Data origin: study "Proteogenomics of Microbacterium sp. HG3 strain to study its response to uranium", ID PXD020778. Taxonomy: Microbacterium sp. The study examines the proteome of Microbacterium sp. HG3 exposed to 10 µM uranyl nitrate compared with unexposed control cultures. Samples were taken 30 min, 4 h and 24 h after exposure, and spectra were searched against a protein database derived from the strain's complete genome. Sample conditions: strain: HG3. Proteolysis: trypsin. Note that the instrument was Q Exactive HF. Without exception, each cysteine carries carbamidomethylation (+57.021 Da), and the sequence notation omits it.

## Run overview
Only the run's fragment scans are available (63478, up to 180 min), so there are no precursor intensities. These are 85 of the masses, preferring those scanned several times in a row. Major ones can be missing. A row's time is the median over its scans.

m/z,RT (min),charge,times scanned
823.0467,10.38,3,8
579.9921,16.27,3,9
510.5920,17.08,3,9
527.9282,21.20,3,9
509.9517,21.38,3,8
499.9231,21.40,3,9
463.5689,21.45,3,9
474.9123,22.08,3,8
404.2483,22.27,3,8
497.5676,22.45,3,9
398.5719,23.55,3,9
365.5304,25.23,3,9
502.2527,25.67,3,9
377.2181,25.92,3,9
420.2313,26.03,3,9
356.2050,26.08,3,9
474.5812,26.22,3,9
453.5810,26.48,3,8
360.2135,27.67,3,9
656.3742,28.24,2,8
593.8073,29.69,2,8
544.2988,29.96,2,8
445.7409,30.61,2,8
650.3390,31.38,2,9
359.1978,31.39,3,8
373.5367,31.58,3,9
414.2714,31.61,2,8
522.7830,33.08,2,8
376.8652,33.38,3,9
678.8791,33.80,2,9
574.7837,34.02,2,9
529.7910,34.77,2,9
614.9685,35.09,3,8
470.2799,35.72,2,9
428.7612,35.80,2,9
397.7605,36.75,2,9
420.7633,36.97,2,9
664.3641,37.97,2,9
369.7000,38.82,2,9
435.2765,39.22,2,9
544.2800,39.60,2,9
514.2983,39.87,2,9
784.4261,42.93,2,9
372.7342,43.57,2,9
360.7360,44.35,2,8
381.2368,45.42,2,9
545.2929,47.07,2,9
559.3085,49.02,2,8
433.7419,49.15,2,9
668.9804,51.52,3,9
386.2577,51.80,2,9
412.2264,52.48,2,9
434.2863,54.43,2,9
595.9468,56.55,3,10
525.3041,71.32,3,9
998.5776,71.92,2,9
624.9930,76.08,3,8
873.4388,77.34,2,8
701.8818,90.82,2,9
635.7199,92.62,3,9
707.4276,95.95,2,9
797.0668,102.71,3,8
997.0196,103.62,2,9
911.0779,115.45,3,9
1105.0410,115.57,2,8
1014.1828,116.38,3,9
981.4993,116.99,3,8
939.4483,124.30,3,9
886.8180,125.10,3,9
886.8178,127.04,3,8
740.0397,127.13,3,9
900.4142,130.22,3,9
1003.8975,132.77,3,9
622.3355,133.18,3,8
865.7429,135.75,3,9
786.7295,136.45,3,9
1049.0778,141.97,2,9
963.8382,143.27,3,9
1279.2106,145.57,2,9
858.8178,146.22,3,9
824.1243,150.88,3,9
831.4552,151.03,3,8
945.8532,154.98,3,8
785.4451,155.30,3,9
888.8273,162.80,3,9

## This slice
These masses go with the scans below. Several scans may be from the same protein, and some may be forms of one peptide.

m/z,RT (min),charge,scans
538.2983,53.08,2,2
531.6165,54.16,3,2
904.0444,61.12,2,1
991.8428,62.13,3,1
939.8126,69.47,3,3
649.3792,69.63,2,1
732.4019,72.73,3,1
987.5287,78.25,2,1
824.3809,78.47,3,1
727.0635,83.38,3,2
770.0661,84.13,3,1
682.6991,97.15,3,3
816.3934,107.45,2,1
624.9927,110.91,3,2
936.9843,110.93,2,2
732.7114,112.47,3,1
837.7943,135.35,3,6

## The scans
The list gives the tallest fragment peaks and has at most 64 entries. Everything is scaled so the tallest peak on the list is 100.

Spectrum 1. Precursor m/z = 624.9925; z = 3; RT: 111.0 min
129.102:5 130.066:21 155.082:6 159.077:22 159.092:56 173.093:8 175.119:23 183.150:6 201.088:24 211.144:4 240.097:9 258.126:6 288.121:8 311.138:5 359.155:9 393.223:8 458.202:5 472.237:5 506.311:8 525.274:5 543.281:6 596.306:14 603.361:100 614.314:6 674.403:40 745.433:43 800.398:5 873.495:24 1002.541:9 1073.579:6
Putative peptide: TGEALAAWAEQAAPLFAR
Reliability: 0.99
Not ruled out: -
Fragment ions:
129.102 5 ?
130.066 21 ?
155.082 6 ?
159.077 22 b2
159.092 56 immonium W
173.093 8 int. EA-CO
175.119 23 y1
183.150 6 int. PL-CO
201.088 24 int. EA
211.144 4 int. PL
240.097 9 ?
258.126 6 int. AW
288.121 8 b3
311.138 5 ?
359.155 9 b4
393.223 8 y3
458.202 5 int. AWAE
472.237 5 b5
506.311 8 y4
525.274 5 b6-H2O
543.281 6 b6
596.306 14 b7-H2O
603.361 100 y5
614.314 6 b7
674.403 40 y6
745.433 43 y7
800.398 5 b8
873.495 24 y8
1002.541 9 y9
1073.579 6 y10

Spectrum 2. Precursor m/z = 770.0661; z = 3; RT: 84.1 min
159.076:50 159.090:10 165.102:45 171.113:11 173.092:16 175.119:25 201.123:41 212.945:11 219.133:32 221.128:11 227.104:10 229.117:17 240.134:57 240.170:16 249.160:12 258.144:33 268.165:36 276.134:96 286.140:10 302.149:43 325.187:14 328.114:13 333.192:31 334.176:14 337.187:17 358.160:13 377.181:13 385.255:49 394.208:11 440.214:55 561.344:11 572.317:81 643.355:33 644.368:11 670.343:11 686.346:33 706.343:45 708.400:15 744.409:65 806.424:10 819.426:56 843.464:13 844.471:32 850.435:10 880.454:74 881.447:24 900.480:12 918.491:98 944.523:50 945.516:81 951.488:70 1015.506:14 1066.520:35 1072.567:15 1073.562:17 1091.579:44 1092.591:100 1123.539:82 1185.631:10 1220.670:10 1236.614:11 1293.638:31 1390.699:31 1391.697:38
Putative peptide: LDEKGYIVPGLGDAGDRLYGTV
Reliability: 0.99
Not ruled out: -
Fragment ions:
159.076 50 ?
159.090 10 ?
165.102 45 ?
171.113 11 ?
173.092 16 ?
175.119 25 ?
201.123 41 a2
212.945 11 ?
219.133 32 y2
221.128 11 ?
227.104 10 ?
229.117 17 b2
240.134 57 ?
240.170 16 ?
249.160 12 ?
258.144 33 y3-H2O
268.165 36 int. PGL
276.134 96 ?
286.140 10 int. LGD
302.149 43 ?
325.187 14 int. PGLG
328.114 13 ?
333.192 31 ?
334.176 14 int. GYI
337.187 17 ?
358.160 13 b3
377.181 13 ?
385.255 49 ?
394.208 11 ?
440.214 55 int. PGLGD
561.344 11 ?
572.317 81 ?
643.355 33 ?
644.368 11 ?
670.343 11 b13-H2O^2
686.346 33 ?
706.343 45 b6
708.400 15 y6
744.409 65 ?
806.424 10 ?
819.426 56 b7
843.464 13 ?
844.471 32 ?
850.435 10 ?
880.454 74 y8
881.447 24 ?
900.480 12 b8-H2O
918.491 98 b8
944.523 50 ?
945.516 81 ?
951.488 70 y9
1015.506 14 ?
1066.520 35 y10
1072.567 15 b10
1073.562 17 b10 iso1
1091.579 44 ?
1092.591 100 ?
1123.539 82 y11
1185.631 10 b11
1220.670 10 ?
1236.614 11 y12
1293.638 31 y13
1390.699 31 y14
1391.697 38 y14 iso1
Looks chimeric with: ATFQFTVTAPAAWK, charge 2, m/z 769.90; its peaks: b2 173.092, y2 333.192, y5 572.317, y6 643.355, y9 944.523, y10 1091.579

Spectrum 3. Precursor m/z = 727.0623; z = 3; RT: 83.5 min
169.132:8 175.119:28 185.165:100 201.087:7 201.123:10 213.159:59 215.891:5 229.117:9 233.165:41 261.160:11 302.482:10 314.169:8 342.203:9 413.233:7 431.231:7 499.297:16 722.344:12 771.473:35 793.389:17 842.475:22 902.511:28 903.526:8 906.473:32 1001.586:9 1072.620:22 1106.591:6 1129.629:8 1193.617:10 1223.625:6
Putative peptide: IVEAILSDEHAVMPVSTVLR
Reliability: 0.90
Not ruled out: -
Fragment ions:
169.132 8 ?
175.119 28 y1
185.165 100 a2
201.087 7 int. EA
201.123 10 int. LS
213.159 59 b2
215.891 5 ?
229.117 9 int. VE
233.165 41 ?
261.160 11 ?
302.482 10 ?
314.169 8 int. EAI
342.203 9 b3
413.233 7 b4
431.231 7 ?
499.297 16 ?
722.344 12 ?
771.473 35 y7
793.389 17 ?
842.475 22 ?
902.511 28 y8
903.526 8 ?
906.473 32 ?
1001.586 9 y9
1072.620 22 y10
1106.591 6 ?
1129.629 8 ?
1193.617 10 ?
1223.625 6 ?

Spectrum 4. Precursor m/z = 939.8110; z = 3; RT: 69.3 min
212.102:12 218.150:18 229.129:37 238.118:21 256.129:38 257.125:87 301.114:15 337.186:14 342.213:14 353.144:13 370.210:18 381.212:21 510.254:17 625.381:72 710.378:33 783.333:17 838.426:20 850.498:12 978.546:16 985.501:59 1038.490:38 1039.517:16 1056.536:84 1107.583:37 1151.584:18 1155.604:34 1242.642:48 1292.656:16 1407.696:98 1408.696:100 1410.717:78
Putative peptide: GGAAIVRPQQEGQDPASVAFQTVEYAK
Reliability: 0.99
Not ruled out: -
Fragment ions:
212.102 12 ?
218.150 18 y2
229.129 37 a4
238.118 21 int. PAS-H2O
256.129 38 int. PAS
257.125 87 b4
301.114 15 int. GQD
337.186 14 ?
342.213 14 a5
353.144 13 ?
370.210 18 b5
381.212 21 y3
510.254 17 y4
625.381 72 b7
710.378 33 y6
783.333 17 ?
838.426 20 y7
850.498 12 b9
978.546 16 b10
985.501 59 y8
1038.490 38 ?
1039.517 16 y9-NH3
1056.536 84 y9
1107.583 37 b11
1151.584 18 ?
1155.604 34 y10
1242.642 48 y11
1292.656 16 b13
1407.696 98 b14
1408.696 100 b14 iso1
1410.717 78 y13

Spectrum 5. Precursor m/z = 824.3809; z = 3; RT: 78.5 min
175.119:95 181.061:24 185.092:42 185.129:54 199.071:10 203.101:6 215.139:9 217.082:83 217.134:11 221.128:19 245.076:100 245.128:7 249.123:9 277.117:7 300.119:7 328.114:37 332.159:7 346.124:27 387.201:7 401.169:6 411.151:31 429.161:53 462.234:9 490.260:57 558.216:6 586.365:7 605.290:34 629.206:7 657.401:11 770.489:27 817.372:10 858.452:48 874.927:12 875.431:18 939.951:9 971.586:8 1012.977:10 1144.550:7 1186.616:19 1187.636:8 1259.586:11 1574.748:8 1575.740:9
Putative peptide: DETTFEPTTYAERLPDDLSDR
Reliability: 0.90
Not ruled out: -
Fragment ions:
175.119 95 y1
181.061 24 ?
185.092 42 int. TT-H2O
185.129 54 ?
199.071 10 ?
203.101 6 int. TT
215.139 9 ?
217.082 83 a2
217.134 11 ?
221.128 19 int. TF-CO
245.076 100 b2
245.128 7 ?
249.123 9 int. TF
277.117 7 int. FE
300.119 7 ?
328.114 37 b3-H2O
332.159 7 ?
346.124 27 b3
387.201 7 ?
401.169 6 ?
411.151 31 ?
429.161 53 b4-H2O
462.234 9 ?
490.260 57 y4
558.216 6 ?
586.365 7 ?
605.290 34 y5
629.206 7 ?
657.401 11 ?
770.489 27 ?
817.372 10 y7
858.452 48 ?
874.927 12 y15^2
875.431 18 y15^2 iso1
939.951 9 ?
971.586 8 ?
1012.977 10 y17^2
1144.550 7 ?
1186.616 19 ?
1187.636 8 ?
1259.586 11 ?
1574.748 8 ?
1575.740 9 ?

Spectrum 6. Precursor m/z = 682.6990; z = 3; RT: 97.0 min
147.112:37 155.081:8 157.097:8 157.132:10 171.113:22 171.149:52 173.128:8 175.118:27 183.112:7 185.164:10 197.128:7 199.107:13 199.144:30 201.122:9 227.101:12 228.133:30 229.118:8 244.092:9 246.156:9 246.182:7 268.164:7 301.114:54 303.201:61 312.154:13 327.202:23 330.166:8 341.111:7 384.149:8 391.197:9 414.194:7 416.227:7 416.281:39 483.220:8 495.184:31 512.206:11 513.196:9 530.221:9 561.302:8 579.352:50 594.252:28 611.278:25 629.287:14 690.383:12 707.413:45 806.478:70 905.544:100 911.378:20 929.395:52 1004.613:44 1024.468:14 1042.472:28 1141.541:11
Putative peptide: QGDGATVGAGDLVVVQYLGVK
Reliability: 0.99
Not ruled out: -
Fragment ions:
147.112 37 y1
155.081 8 ?
157.097 8 int. VG
157.132 10 ?
171.113 22 int. LG
171.149 52 int. VV-CO
173.128 8 int. TV-CO
175.118 27 ?
183.112 7 int. TV-H2O
185.164 10 ?
197.128 7 ?
199.107 13 ?
199.144 30 int. VV
201.122 9 int. TV
227.101 12 ?
228.133 30 int. VQ
229.118 8 int. DL
244.092 9 int. DGA
246.156 9 ?
246.182 7 y2
268.164 7 ?
301.114 54 b3
303.201 61 y3
312.154 13 ?
327.202 23 int. VVQ
330.166 8 ?
341.111 7 b4-NH3
384.149 8 ?
391.197 9 int. VQY
414.194 7 ?
416.227 7 ?
416.281 39 y4
483.220 8 ?
495.184 31 ?
512.206 11 b6-H2O
513.196 9 b6-NH3
530.221 9 b6
561.302 8 ?
579.352 50 y5
594.252 28 ?
611.278 25 b7-H2O
629.287 14 b7
690.383 12 y6-NH3
707.413 45 y6
806.478 70 y7
905.544 100 y8
911.378 20 b11-H2O
929.395 52 b11
1004.613 44 y9
1024.468 14 b12-H2O
1042.472 28 b12
1141.541 11 b13

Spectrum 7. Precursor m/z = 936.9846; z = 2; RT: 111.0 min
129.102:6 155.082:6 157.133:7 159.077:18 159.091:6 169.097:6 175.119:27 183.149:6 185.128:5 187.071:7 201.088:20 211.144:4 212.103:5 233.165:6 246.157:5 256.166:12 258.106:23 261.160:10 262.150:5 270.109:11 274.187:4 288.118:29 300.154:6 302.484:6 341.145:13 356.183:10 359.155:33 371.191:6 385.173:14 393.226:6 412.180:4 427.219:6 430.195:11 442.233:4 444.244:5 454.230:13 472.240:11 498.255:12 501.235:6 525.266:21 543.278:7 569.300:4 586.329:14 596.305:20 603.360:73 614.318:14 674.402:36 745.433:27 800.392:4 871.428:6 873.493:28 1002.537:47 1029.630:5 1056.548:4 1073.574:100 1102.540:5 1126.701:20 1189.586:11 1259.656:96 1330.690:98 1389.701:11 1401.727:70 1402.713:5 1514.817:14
Same neutral mass as scan 1, in a different charge state and at about the same time. Recurring here: scan 1's y1, y3, y5, y6, y7, y8, y9 and y10.
Putative peptide: TGEALAAWAEQAAPLFAR
Reliability: 0.99
Not ruled out: -
Fragment ions:
129.102 6 ?
155.082 6 ?
157.133 7 int. AL-CO
159.077 18 b2
159.091 6 immonium W
169.097 6 int. AP
175.119 27 y1
183.149 6 int. PL-CO
185.128 5 int. AL
187.071 7 int. GE
201.088 20 int. EA
211.144 4 int. PL
212.103 5 ?
233.165 6 int. LF-CO
246.157 5 y2
256.166 12 int. ALA
258.106 23 ?
261.160 10 int. LF
262.150 5 ?
270.109 11 b3-H2O
274.187 4 ?
288.118 29 b3
300.154 6 ?
302.484 6 ?
341.145 13 b4-H2O
356.183 10 ?
359.155 33 b4
371.191 6 int. GEAL
385.173 14 ?
393.226 6 y3
412.180 4 ?
427.219 6 ?
430.195 11 ?
442.233 4 ?
444.244 5 a5
454.230 13 b5-H2O
472.240 11 b5
498.255 12 ?
501.235 6 ?
525.266 21 b6-H2O
543.278 7 b6
569.300 4 ?
586.329 14 y5-NH3
596.305 20 b7-H2O
603.360 73 y5
614.318 14 b7
674.402 36 y6
745.433 27 y7
800.392 4 b8
871.428 6 b9
873.493 28 y8
1002.537 47 y9
1029.630 5 ?
1056.548 4 y10-NH3
1073.574 100 y10
1102.540 5 ?
1126.701 20 ?
1189.586 11 ?
1259.656 96 y11
1330.690 98 y12
1389.701 11 ?
1401.727 70 y13
1402.713 5 ?
1514.817 14 y14

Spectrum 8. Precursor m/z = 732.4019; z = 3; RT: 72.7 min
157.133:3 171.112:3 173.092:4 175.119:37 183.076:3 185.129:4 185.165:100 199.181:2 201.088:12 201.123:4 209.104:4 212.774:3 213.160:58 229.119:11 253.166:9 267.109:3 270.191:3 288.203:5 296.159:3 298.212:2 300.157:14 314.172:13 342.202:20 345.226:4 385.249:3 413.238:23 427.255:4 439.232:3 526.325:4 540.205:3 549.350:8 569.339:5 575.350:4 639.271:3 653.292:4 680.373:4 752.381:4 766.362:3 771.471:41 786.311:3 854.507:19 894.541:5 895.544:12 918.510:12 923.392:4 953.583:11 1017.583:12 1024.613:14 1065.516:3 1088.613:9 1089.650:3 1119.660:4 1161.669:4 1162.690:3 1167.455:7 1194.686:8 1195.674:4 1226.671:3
Relative to scan 3, this peptide measures about 16.02 Da heavier. Shared peaks include scan 3's b2, b3, b4, y1 and y7. Shifted by that mass: scan 3's y8 to 918.510, y9 to 1017.583.
Putative peptide: IVEAILSDEHAVM[Oxidation]PVSTVLR
Reliability: 0.90
Not ruled out: -
Fragment ions:
157.133 3 int. AI-CO
171.112 3 int. AV
173.092 4 int. EA-CO
175.119 37 y1
183.076 3 int. EA-H2O
185.129 4 int. AI
185.165 100 a2
199.181 2 ?
201.088 12 int. EA
201.123 4 int. LS
209.104 4 int. HA
212.774 3 ?
213.160 58 b2
229.119 11 int. VE
253.166 9 ?
267.109 3 int. EH
270.191 3 y2-H2O
288.203 5 y2
296.159 3 int. EAI-H2O
298.212 2 int. AIL
300.157 14 int. VEA
314.172 13 int. EAI
342.202 20 b3
345.226 4 ?
385.249 3 ?
413.238 23 b4
427.255 4 int. EAIL
439.232 3 ?
526.325 4 b5
540.205 3 ?
549.350 8 ?
569.339 5 ?
575.350 4 y5
639.271 3 ?
653.292 4 ?
680.373 4 ?
752.381 4 b14-H2O^2
766.362 3 ?
771.471 41 y7
786.311 3 ?
854.507 19 y8-CH4SO
894.541 5 ?
895.544 12 ?
918.510 12 y8
923.392 4 ?
953.583 11 y9-CH4SO
1017.583 12 y9
1024.613 14 y10-CH4SO
1065.516 3 ?
1088.613 9 y10
1089.650 3 ?
1119.660 4 ?
1161.669 4 y11-CH4SO
1162.690 3 ?
1167.455 7 ?
1194.686 8 ?
1195.674 4 ?
1226.671 3 ?

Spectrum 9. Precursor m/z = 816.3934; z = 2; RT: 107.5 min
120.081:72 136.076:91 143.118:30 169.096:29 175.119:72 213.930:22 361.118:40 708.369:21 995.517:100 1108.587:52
Putative peptide: MNDYLSSLFSLEGR
Reliability: 0.90
Not ruled out: -
Fragment ions:
120.081 72 immonium F
136.076 91 immonium Y
143.118 30 ?
169.096 29 ?
175.119 72 y1
213.930 22 ?
361.118 40 b3
708.369 21 y6
995.517 100 y9
1108.587 52 ?

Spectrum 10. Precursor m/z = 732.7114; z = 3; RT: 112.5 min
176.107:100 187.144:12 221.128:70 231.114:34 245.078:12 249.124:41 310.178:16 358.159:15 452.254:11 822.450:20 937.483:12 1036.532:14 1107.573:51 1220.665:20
Putative peptide: FTLDELQEIAVDVRDAAYK
Reliability: 0.90
Not ruled out: -
Fragment ions:
176.107 100 ?
187.144 12 ?
221.128 70 a2
231.114 34 b2-H2O
245.078 12 int. DE
249.124 41 b2
310.178 16 y2
358.159 15 int. LDE
452.254 11 y4
822.450 20 y7
937.483 12 y8
1036.532 14 y9
1107.573 51 y10
1220.665 20 y11

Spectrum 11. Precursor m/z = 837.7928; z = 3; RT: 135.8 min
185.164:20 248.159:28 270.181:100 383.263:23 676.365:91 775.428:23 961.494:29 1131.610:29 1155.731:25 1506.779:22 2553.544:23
Putative peptide: AVVILDEAAATALAAAVDAVGTGNVTK
Reliability: 0.90
Not ruled out: -
Fragment ions:
185.164 20 ?
248.159 28 y2
270.181 100 b3
383.263 23 b4
676.365 91 y7
775.428 23 y8
961.494 29 y10
1131.610 29 y12
1155.731 25 ?
1506.779 22 ?
2553.544 23 ?

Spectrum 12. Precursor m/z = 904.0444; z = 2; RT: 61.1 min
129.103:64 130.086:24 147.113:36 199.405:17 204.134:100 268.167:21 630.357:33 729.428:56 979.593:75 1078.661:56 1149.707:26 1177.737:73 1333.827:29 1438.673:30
Putative peptide: LTERPAVVLVVGVNGVGK
Reliability: 0.90
Not ruled out: -
Fragment ions:
129.103 64 y1-H2O
130.086 24 y1-NH3
147.113 36 y1
199.405 17 ?
204.134 100 y2
268.167 21 int. PAV
630.357 33 y7
729.428 56 y8
979.593 75 b9
1078.661 56 b10
1149.707 26 ?
1177.737 73 b11
1333.827 29 b13
1438.673 30 ?

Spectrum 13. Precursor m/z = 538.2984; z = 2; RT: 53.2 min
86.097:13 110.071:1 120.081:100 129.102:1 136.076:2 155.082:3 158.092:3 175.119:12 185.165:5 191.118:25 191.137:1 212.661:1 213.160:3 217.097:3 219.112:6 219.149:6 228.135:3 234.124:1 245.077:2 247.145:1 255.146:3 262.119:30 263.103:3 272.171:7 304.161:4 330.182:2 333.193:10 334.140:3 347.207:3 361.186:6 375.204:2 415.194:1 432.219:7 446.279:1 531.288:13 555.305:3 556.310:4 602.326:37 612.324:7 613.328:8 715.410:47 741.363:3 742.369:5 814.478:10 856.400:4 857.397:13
Putative peptide: GGFVLAVQER
Reliability: 0.99
Not ruled out: -
Fragment ions:
86.097 13 immonium L/I
110.071 1 ?
120.081 100 immonium F
129.102 1 ?
136.076 2 ?
155.082 3 ?
158.092 3 y1-NH3
175.119 12 y1
185.165 5 int. VL-CO
191.118 25 ?
191.137 1 ?
212.661 1 ?
213.160 3 int. VL
217.097 3 ?
219.112 6 ?
219.149 6 int. FV-CO
228.135 3 int. VQ
234.124 1 a3
245.077 2 ?
247.145 1 int. FV
255.146 3 ?
262.119 30 b3
263.103 3 ?
272.171 7 ?
304.161 4 y2
330.182 2 ?
333.193 10 a4
334.140 3 ?
347.207 3 ?
361.186 6 b4
375.204 2 ?
415.194 1 y3-NH3
432.219 7 y3
446.279 1 ?
531.288 13 y4
555.305 3 ?
556.310 4 ?
602.326 37 y5
612.324 7 ?
613.328 8 ?
715.410 47 y6
741.363 3 ?
742.369 5 ?
814.478 10 y7
856.400 4 ?
857.397 13 ?
Looks chimeric with: AFDEGPWPR, charge 2, m/z 537.75; its peaks: b2 219.112, y2 272.171, b3 334.140, y4 555.305, y5 612.324, y6 741.363, y7 856.400

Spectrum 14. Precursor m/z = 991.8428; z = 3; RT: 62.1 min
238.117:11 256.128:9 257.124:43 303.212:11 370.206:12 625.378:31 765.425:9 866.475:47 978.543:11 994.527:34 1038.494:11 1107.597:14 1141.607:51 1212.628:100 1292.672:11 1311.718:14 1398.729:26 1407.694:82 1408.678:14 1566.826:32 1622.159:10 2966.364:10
Relative to scan 4, the neutral mass is about 156.10 Da heavier. Shared peaks include scan 4's b4, b5, b7, b10, b11, b13 and b14. Moved by the same mass: that scan's y6 to 866.475 (y7 here), y7 to 994.527 (y8 here), y8 to 1141.607 (y9 here), y9 to 1212.628 (y10 here), y10 to 1311.718 (y11 here).
Putative peptide: GGAAIVRPQQEGQDPASVAFQTVEYAKR
Reliability: 0.99
Not ruled out: -
Fragment ions:
238.117 11 int. PAS-H2O
256.128 9 int. PAS
257.124 43 b4
303.212 11 y2
370.206 12 b5
625.378 31 b7
765.425 9 y6
866.475 47 y7
978.543 11 b10
994.527 34 y8
1038.494 11 ?
1107.597 14 b11
1141.607 51 y9
1212.628 100 y10
1292.672 11 b13
1311.718 14 y11
1398.729 26 y12
1407.694 82 b14
1408.678 14 ?
1566.826 32 y14
1622.159 10 ?
2966.364 10 ?

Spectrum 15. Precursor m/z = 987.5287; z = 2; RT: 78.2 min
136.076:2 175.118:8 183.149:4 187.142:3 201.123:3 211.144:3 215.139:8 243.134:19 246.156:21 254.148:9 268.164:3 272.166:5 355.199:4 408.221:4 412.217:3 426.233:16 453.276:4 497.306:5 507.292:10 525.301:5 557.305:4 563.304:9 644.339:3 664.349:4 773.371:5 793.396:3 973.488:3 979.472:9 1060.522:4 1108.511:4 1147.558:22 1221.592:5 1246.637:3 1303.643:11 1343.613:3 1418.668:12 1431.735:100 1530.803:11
Putative peptide: ATIGTVPILEWETPGHPR
Reliability: 0.99
Not ruled out: -
Fragment ions:
136.076 2 ?
175.118 8 y1
183.149 4 int. PI-CO
187.142 3 int. TI-CO
201.123 3 int. TV
211.144 3 int. PI
215.139 8 int. TI
243.134 19 int. LE
246.156 21 ?
254.148 9 ?
268.164 3 b3-H2O
272.166 5 ?
355.199 4 int. GTVP
408.221 4 ?
412.217 3 ?
426.233 16 b5-H2O
453.276 4 ?
497.306 5 ?
507.292 10 ?
525.301 5 b6-H2O
557.305 4 ?
563.304 9 y5
644.339 3 ?
664.349 4 y6
773.371 5 ?
793.396 3 y7
973.488 3 ?
979.472 9 y8
1060.522 4 ?
1108.511 4 y9
1147.558 22 ?
1221.592 5 y10
1246.637 3 ?
1303.643 11 ?
1343.613 3 ?
1418.668 12 ?
1431.735 100 y12
1530.803 11 y13

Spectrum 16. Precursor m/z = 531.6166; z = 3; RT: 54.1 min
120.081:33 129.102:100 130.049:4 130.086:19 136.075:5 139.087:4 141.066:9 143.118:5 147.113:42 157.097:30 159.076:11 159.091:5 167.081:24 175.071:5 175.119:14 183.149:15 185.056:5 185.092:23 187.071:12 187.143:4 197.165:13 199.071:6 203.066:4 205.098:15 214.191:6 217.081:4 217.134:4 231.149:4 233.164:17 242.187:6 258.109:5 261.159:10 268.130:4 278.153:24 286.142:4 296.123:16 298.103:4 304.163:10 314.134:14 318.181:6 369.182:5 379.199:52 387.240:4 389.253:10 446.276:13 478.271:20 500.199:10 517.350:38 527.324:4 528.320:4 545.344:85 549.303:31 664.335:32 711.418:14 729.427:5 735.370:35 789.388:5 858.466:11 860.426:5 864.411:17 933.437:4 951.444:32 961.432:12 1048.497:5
Putative peptide: KIFGVPSEADAVTMK
Reliability: 0.99
Not ruled out: -
Fragment ions:
120.081 33 immonium F
129.102 100 y1-H2O
130.049 4 ?
130.086 19 y1-NH3
136.075 5 ?
139.087 4 ?
141.066 9 ?
143.118 5 ?
147.113 42 y1
157.097 30 int. GV
159.076 11 int. AD-CO
159.091 5 ?
167.081 24 int. PS-H2O
175.071 5 ?
175.119 14 ?
183.149 15 ?
185.056 5 ?
185.092 23 int. PS
187.071 12 int. AD
187.143 4 ?
197.165 13 ?
199.071 6 int. SE-H2O
203.066 4 ?
205.098 15 int. FG
214.191 6 a2
217.081 4 int. SE
217.134 4 ?
231.149 4 ?
233.164 17 int. IF-CO
242.187 6 b2
258.109 5 int. ADA
261.159 10 int. IF
268.130 4 ?
278.153 24 y2
286.142 4 int. DAV
296.123 16 int. PSE-H2O
298.103 4 ?
304.163 10 int. FGV
314.134 14 int. PSE
318.181 6 int. IFG
369.182 5 ?
379.199 52 y3
387.240 4 ?
389.253 10 b3
446.276 13 b4
478.271 20 y4
500.199 10 int. PSEAD
517.350 38 a5
527.324 4 ?
528.320 4 b5-NH3
545.344 85 b5
549.303 31 y5
664.335 32 y6
711.418 14 b7-H2O
729.427 5 b7
735.370 35 y7
789.388 5 ?
858.466 11 b8
860.426 5 ?
864.411 17 y8
933.437 4 y9-H2O
951.444 32 y9
961.432 12 ?
1048.497 5 y10

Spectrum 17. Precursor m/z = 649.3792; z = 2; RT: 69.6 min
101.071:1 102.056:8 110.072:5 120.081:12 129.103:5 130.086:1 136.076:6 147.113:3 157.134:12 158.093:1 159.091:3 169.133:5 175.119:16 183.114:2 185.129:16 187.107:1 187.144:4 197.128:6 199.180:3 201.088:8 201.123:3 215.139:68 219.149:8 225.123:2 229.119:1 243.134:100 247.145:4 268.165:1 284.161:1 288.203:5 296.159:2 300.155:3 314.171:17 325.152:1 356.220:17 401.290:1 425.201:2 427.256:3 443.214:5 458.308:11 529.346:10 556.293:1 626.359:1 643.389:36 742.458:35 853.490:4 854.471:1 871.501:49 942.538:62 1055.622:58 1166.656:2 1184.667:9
Putative peptide: IELAEVNAGIIR
Reliability: 0.99
Not ruled out: -
Fragment ions:
101.071 1 ?
102.056 8 immonium E
110.072 5 ?
120.081 12 ?
129.103 5 ?
130.086 1 ?
136.076 6 ?
147.113 3 ?
157.134 12 int. LA-CO
158.093 1 y1-NH3
159.091 3 ?
169.133 5 ?
175.119 16 y1
183.114 2 ?
185.129 16 int. LA
187.107 1 ?
187.144 4 ?
197.128 6 ?
199.180 3 ?
201.088 8 int. AE
201.123 3 int. EV-CO
215.139 68 a2
219.149 8 ?
225.123 2 b2-H2O
229.119 1 int. EV
243.134 100 b2
247.145 4 ?
268.165 1 ?
284.161 1 ?
288.203 5 y2
296.159 2 int. ELA-H2O
300.155 3 int. AEV
314.171 17 int. ELA
325.152 1 ?
356.220 17 b3
401.290 1 y3
425.201 2 ?
427.256 3 b4
443.214 5 int. ELAE
458.308 11 y4
529.346 10 y5
556.293 1 b5
626.359 1 y6-NH3
643.389 36 y6
742.458 35 y7
853.490 4 y8-H2O
854.471 1 y8-NH3
871.501 49 y8
942.538 62 y9
1055.622 58 y10
1166.656 2 y11-H2O
1184.667 9 y11

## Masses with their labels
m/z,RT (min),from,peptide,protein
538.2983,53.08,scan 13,GGFVLAVQER,ftsY
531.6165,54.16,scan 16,KIFGVPSEADAVTMK,-
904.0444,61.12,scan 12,LTERPAVVLVVGVNGVGK,ftsY
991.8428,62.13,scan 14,GGAAIVRPQQEGQDPASVAFQTVEYAKR,ftsY
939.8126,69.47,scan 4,GGAAIVRPQQEGQDPASVAFQTVEYAK,ftsY
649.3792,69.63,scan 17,IELAEVNAGIIR,L-lactate dehydrogenase (A0ACD4BB00)
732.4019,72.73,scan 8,IVEAILSDEHAVM[Oxidation]PVSTVLR,L-lactate dehydrogenase (A0ACD4BB00)
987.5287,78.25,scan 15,ATIGTVPILEWETPGHPR,L-lactate dehydrogenase (A0ACD4BB00)
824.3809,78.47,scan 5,DETTFEPTTYAERLPDDLSDR,upp
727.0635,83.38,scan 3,IVEAILSDEHAVMPVSTVLR,L-lactate dehydrogenase (A0ACD4BB00)
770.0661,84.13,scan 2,LDEKGYIVPGLGDAGDRLYGTV,upp
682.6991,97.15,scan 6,QGDGATVGAGDLVVVQYLGVK,-
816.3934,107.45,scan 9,MNDYLSSLFSLEGR,-
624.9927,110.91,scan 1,TGEALAAWAEQAAPLFAR,-
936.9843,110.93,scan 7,TGEALAAWAEQAAPLFAR,-
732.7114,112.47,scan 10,FTLDELQEIAVDVRDAAYK,L-lactate dehydrogenase (A0ACD4BB00)
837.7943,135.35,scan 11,AVVILDEAAATALAAAVDAVGTGNVTK,-

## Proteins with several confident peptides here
- Scans 2 and 5: 2 peptides of Uracil phosphoribosyltransferase (upp, A0ACD4B8R1, Microbacterium maritypicum). These scans cover residues 104-124 and 189-210 of its 210 residues.
- Scans 3, 8, 10, 15 and 17: 4 peptides of L-lactate dehydrogenase (NMQ05_08265, A0ACD4BB00, Microbacterium maritypicum). These scans cover residues 93-104, 190-226 and 245-264 of its 317 residues.
- Scans 4, 12, 13 and 14: 4 peptides of Signal recognition particle receptor FtsY (ftsY, A0A4Y4B6J2, Microbacterium maritypicum). These scans cover residues 86-103, 144-171 and 250-259 of its 290 residues.